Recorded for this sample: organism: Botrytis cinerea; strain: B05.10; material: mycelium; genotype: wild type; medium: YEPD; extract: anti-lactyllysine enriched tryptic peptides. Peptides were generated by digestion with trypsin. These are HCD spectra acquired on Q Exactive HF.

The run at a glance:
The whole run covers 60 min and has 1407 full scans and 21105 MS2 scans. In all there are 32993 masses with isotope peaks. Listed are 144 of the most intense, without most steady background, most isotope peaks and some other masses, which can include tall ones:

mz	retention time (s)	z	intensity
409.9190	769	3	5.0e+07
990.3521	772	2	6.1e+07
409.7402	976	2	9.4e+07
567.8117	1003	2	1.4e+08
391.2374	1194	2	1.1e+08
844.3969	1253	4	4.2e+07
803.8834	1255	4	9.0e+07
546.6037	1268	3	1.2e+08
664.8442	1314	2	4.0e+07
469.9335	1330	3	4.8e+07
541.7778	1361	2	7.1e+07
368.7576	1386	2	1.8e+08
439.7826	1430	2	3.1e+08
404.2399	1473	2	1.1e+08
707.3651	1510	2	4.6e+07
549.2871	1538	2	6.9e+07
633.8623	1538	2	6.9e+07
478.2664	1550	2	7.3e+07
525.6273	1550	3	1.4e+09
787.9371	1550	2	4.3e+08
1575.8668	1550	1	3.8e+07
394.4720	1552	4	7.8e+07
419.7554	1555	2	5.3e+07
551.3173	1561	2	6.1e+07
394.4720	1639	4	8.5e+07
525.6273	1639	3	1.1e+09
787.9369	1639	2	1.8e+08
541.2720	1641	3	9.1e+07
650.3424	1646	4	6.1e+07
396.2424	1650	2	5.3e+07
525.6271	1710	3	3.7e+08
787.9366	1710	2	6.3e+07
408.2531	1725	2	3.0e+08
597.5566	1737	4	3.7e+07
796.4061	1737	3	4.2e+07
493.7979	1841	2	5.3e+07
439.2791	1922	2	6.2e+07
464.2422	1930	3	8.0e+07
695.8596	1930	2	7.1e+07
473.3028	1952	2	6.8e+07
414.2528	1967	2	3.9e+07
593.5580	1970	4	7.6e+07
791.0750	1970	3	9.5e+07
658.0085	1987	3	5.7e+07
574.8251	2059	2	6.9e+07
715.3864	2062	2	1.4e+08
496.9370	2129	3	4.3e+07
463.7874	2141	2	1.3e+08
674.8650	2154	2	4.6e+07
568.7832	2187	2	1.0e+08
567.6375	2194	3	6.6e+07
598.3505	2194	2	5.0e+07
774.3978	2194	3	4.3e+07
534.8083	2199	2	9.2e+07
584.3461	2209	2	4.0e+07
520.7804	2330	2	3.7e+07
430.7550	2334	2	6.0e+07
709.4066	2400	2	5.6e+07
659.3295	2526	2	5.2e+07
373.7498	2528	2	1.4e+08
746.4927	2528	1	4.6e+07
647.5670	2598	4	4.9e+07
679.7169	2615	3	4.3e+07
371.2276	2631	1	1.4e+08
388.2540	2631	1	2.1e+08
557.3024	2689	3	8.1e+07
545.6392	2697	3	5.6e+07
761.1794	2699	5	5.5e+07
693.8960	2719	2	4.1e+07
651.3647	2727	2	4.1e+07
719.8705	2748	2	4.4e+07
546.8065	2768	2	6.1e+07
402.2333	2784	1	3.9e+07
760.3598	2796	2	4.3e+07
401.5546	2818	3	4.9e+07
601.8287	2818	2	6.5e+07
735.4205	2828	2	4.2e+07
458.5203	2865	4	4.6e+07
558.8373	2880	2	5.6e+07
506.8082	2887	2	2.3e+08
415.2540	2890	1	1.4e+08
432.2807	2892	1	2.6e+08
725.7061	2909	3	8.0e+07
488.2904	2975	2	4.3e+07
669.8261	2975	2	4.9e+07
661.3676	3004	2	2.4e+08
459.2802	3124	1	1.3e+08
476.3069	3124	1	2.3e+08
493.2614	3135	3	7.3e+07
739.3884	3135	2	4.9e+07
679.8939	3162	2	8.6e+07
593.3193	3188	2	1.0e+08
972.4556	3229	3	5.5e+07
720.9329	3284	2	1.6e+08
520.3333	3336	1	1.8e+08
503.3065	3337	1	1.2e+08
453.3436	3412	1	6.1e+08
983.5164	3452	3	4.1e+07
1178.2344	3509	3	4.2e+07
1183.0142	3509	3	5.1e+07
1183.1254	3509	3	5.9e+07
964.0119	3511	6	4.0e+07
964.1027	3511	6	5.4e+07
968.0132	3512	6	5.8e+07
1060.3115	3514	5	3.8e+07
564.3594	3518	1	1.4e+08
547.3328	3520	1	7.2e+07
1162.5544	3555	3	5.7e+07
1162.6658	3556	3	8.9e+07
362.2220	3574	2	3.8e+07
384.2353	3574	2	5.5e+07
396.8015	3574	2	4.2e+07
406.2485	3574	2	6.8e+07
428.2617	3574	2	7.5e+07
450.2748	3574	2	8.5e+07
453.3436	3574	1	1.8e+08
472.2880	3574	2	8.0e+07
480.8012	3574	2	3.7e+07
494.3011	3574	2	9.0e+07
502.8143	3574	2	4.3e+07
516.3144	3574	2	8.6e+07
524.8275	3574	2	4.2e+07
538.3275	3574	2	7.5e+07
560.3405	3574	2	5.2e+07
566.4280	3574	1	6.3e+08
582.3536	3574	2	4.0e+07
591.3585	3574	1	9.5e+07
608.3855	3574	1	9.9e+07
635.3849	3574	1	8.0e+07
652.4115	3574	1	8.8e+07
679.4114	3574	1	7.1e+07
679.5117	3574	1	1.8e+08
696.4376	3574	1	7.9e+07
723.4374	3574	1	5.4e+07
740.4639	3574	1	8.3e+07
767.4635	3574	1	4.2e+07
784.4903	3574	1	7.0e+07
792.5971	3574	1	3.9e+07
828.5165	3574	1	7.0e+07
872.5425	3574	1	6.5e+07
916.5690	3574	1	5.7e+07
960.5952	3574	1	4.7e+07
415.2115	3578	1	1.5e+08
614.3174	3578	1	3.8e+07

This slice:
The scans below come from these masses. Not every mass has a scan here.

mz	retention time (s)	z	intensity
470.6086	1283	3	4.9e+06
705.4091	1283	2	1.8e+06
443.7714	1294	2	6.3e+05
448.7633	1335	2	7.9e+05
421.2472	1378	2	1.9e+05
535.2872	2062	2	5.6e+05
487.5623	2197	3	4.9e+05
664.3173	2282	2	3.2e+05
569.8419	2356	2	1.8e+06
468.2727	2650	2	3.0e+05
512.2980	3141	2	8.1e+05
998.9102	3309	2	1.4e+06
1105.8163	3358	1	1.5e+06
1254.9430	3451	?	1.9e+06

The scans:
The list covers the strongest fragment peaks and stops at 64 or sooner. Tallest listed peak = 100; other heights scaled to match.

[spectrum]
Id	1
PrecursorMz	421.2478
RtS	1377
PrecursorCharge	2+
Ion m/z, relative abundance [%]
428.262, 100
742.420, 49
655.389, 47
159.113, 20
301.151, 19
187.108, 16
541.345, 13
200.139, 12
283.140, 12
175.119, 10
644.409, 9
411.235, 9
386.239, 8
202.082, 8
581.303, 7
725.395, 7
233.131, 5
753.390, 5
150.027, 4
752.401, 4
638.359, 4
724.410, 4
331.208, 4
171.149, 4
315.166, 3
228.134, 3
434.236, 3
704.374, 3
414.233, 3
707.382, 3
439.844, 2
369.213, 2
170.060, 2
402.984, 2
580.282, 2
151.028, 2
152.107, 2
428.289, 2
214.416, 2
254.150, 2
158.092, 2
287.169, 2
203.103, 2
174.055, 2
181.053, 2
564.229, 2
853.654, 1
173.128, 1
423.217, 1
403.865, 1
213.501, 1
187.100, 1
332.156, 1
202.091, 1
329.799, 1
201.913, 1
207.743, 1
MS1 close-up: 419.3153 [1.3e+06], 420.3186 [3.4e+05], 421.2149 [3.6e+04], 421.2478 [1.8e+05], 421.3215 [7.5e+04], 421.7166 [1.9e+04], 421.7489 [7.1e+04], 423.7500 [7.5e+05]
What each peak is: 158.092 -> y1-NH3+ | 159.113 -> a2+ | 175.119 -> y1+ | 187.108 -> b2+ | 200.139 -> NL-CO internal | 202.082 -> SN internal | 228.134 -> NL internal | 254.150 -> PGV internal | 283.140 -> b3-H2O+ | 301.151 -> b3+ | 315.166 -> SNL internal | 331.208 -> y3+ | 386.239 -> a4+ | 411.235 -> y4-NH3+ | 414.233 -> b4+ | 428.262 -> y4+ | 541.345 -> y5+ | 638.359 -> y6-NH3+ | 655.389 -> y6+ | 724.410 -> y7-H2O+ | 725.395 -> y7-NH3+ | 742.420 -> y7+
Candidate: VSNLPGVR - 0.99

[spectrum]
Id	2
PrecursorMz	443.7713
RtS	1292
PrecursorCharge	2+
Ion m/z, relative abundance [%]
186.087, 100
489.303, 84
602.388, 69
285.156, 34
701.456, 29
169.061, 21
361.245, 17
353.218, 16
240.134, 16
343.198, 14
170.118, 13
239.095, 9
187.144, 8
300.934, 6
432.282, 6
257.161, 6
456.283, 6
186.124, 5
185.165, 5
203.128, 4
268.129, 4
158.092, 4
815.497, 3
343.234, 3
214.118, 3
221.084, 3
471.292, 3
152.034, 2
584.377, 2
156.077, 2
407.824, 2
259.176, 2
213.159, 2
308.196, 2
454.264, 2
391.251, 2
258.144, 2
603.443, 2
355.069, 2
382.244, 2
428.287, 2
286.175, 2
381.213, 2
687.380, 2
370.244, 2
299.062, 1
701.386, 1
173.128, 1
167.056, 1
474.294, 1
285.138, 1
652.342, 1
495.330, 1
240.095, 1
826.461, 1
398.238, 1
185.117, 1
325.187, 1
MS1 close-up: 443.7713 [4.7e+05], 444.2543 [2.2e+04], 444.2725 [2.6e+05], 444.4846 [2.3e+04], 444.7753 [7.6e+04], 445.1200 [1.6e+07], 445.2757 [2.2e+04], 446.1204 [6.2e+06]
What each peak is: 158.092 -> a2+ | 169.061 -> b2-NH3+ | 185.165 -> VL-CO internal | 186.087 -> b2+ | 186.124 -> NV-CO internal | 213.159 -> VL internal | 214.118 -> NV internal | 257.161 -> a3+ | 268.129 -> b3-NH3+ | 285.156 -> b3+ | 286.175 -> AK[hydroxyisobutyryl] internal | 343.198 -> GAK[hydroxyisobutyryl] internal | 343.234 -> y2-H2O+ | 361.245 -> y2+ | 370.244 -> a4+ | 381.213 -> b4-NH3+ | 398.238 -> b4+ | 432.282 -> y3+ | 456.283 -> LGAK[hydroxyisobutyryl] internal | 471.292 -> y4-H2O+ | 489.303 -> y4+ | 602.388 -> y5+ | 701.456 -> y6+ | 815.497 -> y7+
Candidate: ANVLGAK[hydroxyisobutyryl]K - 0.85 / ANVLGAKK[hydroxyisobutyryl] - 0.05

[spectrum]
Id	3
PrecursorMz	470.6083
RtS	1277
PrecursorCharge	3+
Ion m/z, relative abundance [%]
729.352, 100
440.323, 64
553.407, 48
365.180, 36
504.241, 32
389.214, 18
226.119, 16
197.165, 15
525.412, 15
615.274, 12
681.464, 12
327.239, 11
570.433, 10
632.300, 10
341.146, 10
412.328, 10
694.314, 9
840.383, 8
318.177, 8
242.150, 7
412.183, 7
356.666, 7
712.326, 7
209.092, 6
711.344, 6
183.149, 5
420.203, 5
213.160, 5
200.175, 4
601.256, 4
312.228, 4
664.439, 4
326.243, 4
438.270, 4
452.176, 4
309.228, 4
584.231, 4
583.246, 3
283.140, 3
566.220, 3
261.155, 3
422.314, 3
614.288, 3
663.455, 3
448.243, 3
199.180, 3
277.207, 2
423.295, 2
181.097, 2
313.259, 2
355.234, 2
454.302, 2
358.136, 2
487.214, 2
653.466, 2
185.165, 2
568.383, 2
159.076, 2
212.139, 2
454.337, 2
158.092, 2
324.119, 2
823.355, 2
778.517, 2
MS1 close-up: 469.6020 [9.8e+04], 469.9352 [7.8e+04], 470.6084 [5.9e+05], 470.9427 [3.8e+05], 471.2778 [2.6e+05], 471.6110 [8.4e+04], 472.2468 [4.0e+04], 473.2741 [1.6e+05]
What each peak is: 185.165 -> VI-CO internal | 200.175 -> a2+ | 213.160 -> VI internal | 226.119 -> QP internal | 242.150 -> IQ internal | 261.155 -> y2+ | 277.207 -> b5++ | 309.228 -> b3-H2O+ | 312.228 -> VVI internal | 318.177 -> y3+ | 326.243 -> VII internal | 327.239 -> b3+ | 341.146 -> PQD internal | 355.234 -> IIQ internal | 356.666 -> y7-NH3++ | 358.136 -> DAGN internal | 365.180 -> y7++ | 389.214 -> y4+ | 412.183 -> PQDA internal | 412.328 -> a4+ | 420.203 -> y8-H2O++ | 422.314 -> b4-H2O+ | 423.295 -> b4-NH3+ | 440.323 -> b4+ | 454.302 -> VIIQ internal | 487.214 -> y5-NH3+ | 504.241 -> y5+ | 525.412 -> a5+ | 553.407 -> b5+ | 583.246 -> PQDAGN internal | 614.288 -> y6-H2O+ | 615.274 -> y6-NH3+ | 632.300 -> y6+ | 653.466 -> a6+ | 663.455 -> b6-H2O+ | 664.439 -> b6-NH3+ | 681.464 -> b6+ | 711.344 -> y7-H2O+ | 712.326 -> y7-NH3+ | 729.352 -> y7+ | 778.517 -> b7+ | 840.383 -> y8-NH3+
Candidate: KVVIIQPQDAGNK - 0.99

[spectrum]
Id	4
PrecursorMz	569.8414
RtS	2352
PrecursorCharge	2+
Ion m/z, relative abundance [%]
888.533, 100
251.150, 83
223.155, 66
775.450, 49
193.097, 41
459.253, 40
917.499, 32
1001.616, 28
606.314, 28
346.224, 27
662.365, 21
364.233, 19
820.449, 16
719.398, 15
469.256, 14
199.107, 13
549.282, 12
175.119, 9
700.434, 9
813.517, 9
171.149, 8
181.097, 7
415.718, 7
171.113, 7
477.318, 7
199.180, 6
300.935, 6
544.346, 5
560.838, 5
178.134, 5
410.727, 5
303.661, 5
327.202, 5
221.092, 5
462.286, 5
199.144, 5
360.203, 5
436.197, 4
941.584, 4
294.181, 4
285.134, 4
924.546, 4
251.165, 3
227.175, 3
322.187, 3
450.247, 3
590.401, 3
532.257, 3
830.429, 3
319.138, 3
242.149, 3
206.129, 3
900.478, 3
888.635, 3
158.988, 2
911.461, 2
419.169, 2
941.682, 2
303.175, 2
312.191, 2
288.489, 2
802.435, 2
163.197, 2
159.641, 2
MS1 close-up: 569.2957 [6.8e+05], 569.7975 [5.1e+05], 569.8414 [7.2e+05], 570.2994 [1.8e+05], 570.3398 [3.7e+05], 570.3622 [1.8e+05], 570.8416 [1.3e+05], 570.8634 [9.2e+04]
What each peak is: 175.119 -> y1+ | 199.180 -> LI-CO internal | 223.155 -> a2+ | 227.175 -> LI internal | 251.150 -> b2+ | 346.224 -> b3-H2O+ | 364.233 -> b3+ | 419.169 -> y3-NH3+ | 436.197 -> y3+ | 477.318 -> b4+ | 532.257 -> y4-NH3+ | 549.282 -> y4+ | 560.838 -> precursor-H2O++ | 590.401 -> b5+ | 662.365 -> y5+ | 775.450 -> y6+ | 888.533 -> y7+ | 1001.616 -> y8+
Candidate: HLILILC[Carbamidomethyl]TR - 0.99
Probable co-eluting peptide: GYPTIHFFR, 2+, precursor 569.30. Ions: 221.092 -> b2+ | 322.187 -> y2+ | 469.256 -> y3+ | 606.314 -> y4+ | 719.398 -> y5+ | 820.449 -> y6+ | 917.499 -> y7+

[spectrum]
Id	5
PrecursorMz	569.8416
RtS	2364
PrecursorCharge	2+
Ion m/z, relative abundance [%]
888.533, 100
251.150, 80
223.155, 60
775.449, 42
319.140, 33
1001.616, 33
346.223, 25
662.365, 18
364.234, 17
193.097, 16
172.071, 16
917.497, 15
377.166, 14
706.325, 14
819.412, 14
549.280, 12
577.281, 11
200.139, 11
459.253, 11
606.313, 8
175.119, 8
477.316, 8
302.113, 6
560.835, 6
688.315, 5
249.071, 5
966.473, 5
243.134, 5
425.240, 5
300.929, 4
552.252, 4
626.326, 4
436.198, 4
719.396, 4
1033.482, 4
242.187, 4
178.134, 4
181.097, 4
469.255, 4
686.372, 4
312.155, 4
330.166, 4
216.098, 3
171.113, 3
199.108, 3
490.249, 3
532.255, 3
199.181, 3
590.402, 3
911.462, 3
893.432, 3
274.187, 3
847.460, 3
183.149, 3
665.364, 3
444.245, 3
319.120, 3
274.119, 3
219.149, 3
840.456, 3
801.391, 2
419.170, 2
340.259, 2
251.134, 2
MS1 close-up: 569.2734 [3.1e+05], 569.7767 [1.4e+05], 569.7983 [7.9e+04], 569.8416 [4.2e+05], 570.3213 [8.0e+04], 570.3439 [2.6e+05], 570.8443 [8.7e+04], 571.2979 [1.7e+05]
The same precursor as scan 4 and at about the same time. Shared peaks include scan 4's b5+, y1+, y3+, y4+, y5+, y6+, y7+ and y8+.
What each peak is: 175.119 -> y1+ | 223.155 -> a2+ | 251.150 -> b2+ | 340.259 -> LIL internal | 346.223 -> b3-H2O+ | 364.234 -> b3+ | 419.170 -> y3-NH3+ | 436.198 -> y3+ | 477.316 -> b4+ | 532.255 -> y4-NH3+ | 549.280 -> y4+ | 560.835 -> precursor-H2O++ | 590.402 -> b5+ | 662.365 -> y5+ | 775.449 -> y6+ | 888.533 -> y7+ | 1001.616 -> y8+
Candidate: HLILILC[Carbamidomethyl]TR - 0.99
Probable co-eluting peptide: GYPTIHFFR, 2+, precursor 569.30. Ions: 469.255 -> y3+ | 606.313 -> y4+ | 719.396 -> y5+ | 917.497 -> y7+

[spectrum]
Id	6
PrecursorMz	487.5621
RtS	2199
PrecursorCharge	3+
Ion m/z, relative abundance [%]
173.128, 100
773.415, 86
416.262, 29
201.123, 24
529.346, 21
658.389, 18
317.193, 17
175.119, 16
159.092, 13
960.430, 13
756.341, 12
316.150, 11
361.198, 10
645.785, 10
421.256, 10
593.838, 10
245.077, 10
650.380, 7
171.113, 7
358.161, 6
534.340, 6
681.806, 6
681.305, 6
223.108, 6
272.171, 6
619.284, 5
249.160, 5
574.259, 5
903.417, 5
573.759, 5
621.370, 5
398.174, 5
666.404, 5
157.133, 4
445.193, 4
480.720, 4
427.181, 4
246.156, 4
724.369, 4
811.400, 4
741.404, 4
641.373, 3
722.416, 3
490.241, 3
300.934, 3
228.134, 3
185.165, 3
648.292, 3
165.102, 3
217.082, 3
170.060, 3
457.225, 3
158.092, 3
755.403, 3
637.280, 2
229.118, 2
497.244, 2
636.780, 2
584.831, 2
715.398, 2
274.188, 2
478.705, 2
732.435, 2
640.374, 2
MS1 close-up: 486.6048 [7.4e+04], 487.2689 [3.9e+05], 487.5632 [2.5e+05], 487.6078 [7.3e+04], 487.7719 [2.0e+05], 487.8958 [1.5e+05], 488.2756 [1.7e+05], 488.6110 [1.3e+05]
What each peak is: 158.092 -> y1-NH3+ | 159.092 -> imm. W | 171.113 -> b2+ | 175.119 -> y1+ | 228.134 -> b3+ | 361.198 -> y2+ | 480.720 -> y7++ | 490.241 -> y3+ | 573.759 -> y8++ | 574.259 -> y8++ M+1 | 619.284 -> y4+ | 636.780 -> y10-H2O++ | 637.280 -> y10-H2O++ M+1 | 645.785 -> y10++ | 681.305 -> y11++ | 681.806 -> y11++ M+1 | 756.341 -> y5+ | 903.417 -> y6+ | 960.430 -> y7+
Candidate: VAGSWGFHEEWR - 0.99

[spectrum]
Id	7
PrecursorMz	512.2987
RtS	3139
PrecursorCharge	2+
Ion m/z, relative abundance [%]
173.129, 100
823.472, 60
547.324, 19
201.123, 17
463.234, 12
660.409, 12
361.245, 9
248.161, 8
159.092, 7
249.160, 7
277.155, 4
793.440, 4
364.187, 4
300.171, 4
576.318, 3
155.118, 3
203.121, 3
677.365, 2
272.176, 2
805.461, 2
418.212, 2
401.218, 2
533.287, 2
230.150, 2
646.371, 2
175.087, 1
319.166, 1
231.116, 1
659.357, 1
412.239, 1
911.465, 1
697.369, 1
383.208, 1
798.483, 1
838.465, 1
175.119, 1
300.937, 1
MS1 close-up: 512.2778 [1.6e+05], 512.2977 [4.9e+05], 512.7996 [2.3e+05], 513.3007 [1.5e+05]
What each peak is: 159.092 -> imm. W | 173.129 -> a2+ | 201.123 -> b2+ | 230.150 -> y2-H2O+ | 248.161 -> y2+ | 249.160 -> IY-CO internal | 272.176 -> LW-CO internal | 277.155 -> IY internal | 300.171 -> LW internal | 361.245 -> y3+ | 364.187 -> b3+ | 383.208 -> WLT-H2O internal | 401.218 -> WLT internal | 412.239 -> y6++ | 463.234 -> YLW internal | 547.324 -> y4+ | 576.318 -> IYLW internal | 660.409 -> y5+ | 805.461 -> y6-H2O+ | 823.472 -> y6+
Candidate: SIYLWLTK - 0.90

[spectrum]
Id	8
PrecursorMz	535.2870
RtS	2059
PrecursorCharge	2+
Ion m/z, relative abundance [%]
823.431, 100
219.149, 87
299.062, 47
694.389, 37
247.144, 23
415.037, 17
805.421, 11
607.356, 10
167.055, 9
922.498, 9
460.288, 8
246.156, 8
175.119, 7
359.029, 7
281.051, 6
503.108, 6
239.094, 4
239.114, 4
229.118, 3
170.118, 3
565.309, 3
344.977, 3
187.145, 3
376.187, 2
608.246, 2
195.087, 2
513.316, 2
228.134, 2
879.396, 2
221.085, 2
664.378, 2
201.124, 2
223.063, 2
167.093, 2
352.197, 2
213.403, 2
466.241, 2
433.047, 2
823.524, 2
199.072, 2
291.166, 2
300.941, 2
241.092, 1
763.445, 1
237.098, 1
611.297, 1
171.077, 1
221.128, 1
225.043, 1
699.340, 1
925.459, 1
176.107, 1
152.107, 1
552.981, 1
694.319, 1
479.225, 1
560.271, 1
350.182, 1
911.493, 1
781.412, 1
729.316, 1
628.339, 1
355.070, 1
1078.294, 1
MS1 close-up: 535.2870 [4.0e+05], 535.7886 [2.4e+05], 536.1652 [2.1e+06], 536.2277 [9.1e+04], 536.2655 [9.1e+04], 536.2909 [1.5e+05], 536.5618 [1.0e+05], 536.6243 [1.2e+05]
What each peak is: 175.119 -> y1+ | 201.124 -> VE-CO internal | 219.149 -> a2+ | 229.118 -> VE internal | 246.156 -> y2+ | 247.144 -> b2+ | 376.187 -> b3+ | 460.288 -> y3+ | 607.356 -> y4+ | 694.389 -> y5+ | 805.421 -> y6-H2O+ | 823.431 -> y6+ | 922.498 -> y7+
Candidate: FVESFK[hydroxyisobutyryl]AR - 0.90

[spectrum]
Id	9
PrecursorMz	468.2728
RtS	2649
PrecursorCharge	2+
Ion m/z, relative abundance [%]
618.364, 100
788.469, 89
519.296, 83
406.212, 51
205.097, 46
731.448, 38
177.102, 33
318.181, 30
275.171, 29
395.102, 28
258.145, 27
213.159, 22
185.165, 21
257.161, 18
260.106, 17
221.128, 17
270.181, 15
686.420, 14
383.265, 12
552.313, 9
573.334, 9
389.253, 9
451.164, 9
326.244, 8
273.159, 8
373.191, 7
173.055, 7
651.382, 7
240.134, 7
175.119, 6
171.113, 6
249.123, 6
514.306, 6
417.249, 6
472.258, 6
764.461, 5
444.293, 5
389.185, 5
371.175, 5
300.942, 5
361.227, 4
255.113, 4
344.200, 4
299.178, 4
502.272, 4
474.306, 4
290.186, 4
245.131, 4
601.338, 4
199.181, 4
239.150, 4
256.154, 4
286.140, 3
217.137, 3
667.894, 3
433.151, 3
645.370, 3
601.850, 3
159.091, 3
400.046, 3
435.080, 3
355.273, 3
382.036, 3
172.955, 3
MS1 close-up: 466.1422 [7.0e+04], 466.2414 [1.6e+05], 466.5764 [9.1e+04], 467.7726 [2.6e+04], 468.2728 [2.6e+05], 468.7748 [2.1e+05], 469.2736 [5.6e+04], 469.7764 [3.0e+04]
What each peak is: 171.113 -> GI internal | 177.102 -> a2+ | 185.165 -> IV-CO internal | 205.097 -> b2+ | 213.159 -> IV internal | 217.137 -> LM-CO internal | 245.131 -> LM internal | 257.161 -> y2-H2O+ | 258.145 -> y2-NH3+ | 260.106 -> MQ internal | 270.181 -> GIV internal | 275.171 -> y2+ | 290.186 -> a3+ | 318.181 -> b3+ | 326.244 -> IVL internal | 344.200 -> VLM internal | 373.191 -> LMQ internal | 383.265 -> GIVL internal | 389.185 -> y3-NH3+ | 389.253 -> a4+ | 406.212 -> y3+ | 417.249 -> b4+ | 472.258 -> VLMQ internal | 502.272 -> y4-NH3+ | 519.296 -> y4+ | 601.338 -> y5-NH3+ | 618.364 -> y5+ | 731.448 -> y6+ | 788.469 -> y7+
Candidate: FGIVLMQK - 0.99

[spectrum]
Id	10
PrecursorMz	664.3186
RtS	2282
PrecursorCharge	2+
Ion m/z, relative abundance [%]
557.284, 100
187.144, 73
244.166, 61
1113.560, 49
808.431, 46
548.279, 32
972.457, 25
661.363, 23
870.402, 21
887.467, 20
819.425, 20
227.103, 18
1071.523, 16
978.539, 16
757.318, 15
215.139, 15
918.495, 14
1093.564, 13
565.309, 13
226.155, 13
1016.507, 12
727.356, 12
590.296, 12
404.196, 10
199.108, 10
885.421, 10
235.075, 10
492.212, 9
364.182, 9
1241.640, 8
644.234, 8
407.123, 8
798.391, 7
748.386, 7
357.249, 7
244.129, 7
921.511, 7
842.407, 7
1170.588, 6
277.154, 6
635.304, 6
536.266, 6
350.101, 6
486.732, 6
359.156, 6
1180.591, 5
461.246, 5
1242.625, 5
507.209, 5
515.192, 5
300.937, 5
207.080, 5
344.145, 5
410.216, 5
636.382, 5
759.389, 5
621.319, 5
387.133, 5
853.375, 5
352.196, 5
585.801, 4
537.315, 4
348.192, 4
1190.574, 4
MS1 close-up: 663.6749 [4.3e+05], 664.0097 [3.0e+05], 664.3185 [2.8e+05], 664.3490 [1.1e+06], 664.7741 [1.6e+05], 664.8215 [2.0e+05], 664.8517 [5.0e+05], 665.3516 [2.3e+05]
What each peak is: 207.080 -> a2+ | 235.075 -> b2+ | 350.101 -> b3+ | 407.123 -> b4+ | 461.246 -> y4+ | 548.279 -> y5+ | 661.363 -> y6+ | 808.431 -> y7+ | 921.511 -> y8+ | 978.539 -> y9+ | 1093.564 -> y10+ | 1180.591 -> y11+
Candidate: M[Oxidation]SDGLFLSTANR - 0.99

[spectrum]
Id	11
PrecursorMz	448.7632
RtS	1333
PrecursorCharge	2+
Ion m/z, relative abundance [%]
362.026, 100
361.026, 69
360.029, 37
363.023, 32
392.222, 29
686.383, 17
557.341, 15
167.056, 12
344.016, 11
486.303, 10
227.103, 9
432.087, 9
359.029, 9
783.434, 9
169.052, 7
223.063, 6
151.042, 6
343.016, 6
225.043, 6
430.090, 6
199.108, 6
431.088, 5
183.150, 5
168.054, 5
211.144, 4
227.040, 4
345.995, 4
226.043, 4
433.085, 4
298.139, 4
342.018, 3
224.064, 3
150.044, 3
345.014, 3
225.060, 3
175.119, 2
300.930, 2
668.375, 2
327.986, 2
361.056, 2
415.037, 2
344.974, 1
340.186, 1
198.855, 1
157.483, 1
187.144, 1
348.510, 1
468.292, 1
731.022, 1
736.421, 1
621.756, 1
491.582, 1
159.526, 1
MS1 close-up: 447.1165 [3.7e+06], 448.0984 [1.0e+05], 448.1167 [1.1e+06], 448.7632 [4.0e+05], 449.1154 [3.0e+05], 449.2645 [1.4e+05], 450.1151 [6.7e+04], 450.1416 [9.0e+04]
What each peak is: 175.119 -> y1+ | 183.150 -> a2+ | 211.144 -> b2+ | 340.186 -> b3+ | 392.222 -> y6++ | 468.292 -> y3-H2O+ | 486.303 -> y3+ | 557.341 -> y4+ | 668.375 -> y5-H2O+ | 686.383 -> y5+ | 783.434 -> y6+
Candidate: LPEAPK[hydroxyisobutyryl]R - 0.85

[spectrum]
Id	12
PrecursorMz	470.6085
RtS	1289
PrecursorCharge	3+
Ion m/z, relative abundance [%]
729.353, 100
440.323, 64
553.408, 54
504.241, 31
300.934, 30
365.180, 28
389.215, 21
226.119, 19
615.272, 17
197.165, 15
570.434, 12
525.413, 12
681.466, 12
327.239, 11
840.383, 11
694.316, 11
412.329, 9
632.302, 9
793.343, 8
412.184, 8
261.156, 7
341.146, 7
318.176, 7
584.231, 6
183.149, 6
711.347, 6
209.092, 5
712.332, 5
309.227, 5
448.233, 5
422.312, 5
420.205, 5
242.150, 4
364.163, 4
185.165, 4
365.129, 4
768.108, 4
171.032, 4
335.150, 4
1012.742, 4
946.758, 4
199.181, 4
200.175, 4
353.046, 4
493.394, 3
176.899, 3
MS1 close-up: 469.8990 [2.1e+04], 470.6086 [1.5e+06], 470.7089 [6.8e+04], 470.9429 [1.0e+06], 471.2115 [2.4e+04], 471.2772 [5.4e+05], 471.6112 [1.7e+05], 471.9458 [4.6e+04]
The same precursor as scan 3 and at about the same time. Shared peaks include scan 3's b6+, y2+, y3+, y4+, y5+, y6+, y7+ and y7++.
What each peak is: 200.175 -> a2+ | 226.119 -> QP internal | 242.150 -> IQ internal | 261.156 -> y2+ | 309.227 -> b3-H2O+ | 318.176 -> y3+ | 327.239 -> b3+ | 341.146 -> PQD internal | 365.180 -> y7++ | 389.215 -> y4+ | 412.184 -> PQDA internal | 412.329 -> a4+ | 420.205 -> y8-H2O++ | 422.312 -> b4-H2O+ | 440.323 -> b4+ | 504.241 -> y5+ | 525.413 -> a5+ | 553.408 -> b5+ | 615.272 -> y6-NH3+ | 632.302 -> y6+ | 681.466 -> b6+ | 711.347 -> y7-H2O+ | 712.332 -> y7-NH3+ | 729.353 -> y7+ | 840.383 -> y8-NH3+
Candidate: KVVIIQPQDAGNK - 0.99

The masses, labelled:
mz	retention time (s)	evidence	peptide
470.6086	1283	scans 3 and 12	KVVIIQPQDAGNK
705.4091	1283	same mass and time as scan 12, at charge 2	KVVIIQPQDAGNK
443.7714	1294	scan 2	ANVLGAK[hydroxyisobutyryl]K (site uncertain)
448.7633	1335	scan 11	LPEAPK[hydroxyisobutyryl]R
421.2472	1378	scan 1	VSNLPGVR
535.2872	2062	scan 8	FVESFK[hydroxyisobutyryl]AR
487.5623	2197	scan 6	VAGSWGFHEEWR
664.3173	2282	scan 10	M[Oxidation]SDGLFLSTANR
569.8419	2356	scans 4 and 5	HLILILC[Carbamidomethyl]TR
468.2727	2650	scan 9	FGIVLMQK
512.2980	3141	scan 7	SIYLWLTK
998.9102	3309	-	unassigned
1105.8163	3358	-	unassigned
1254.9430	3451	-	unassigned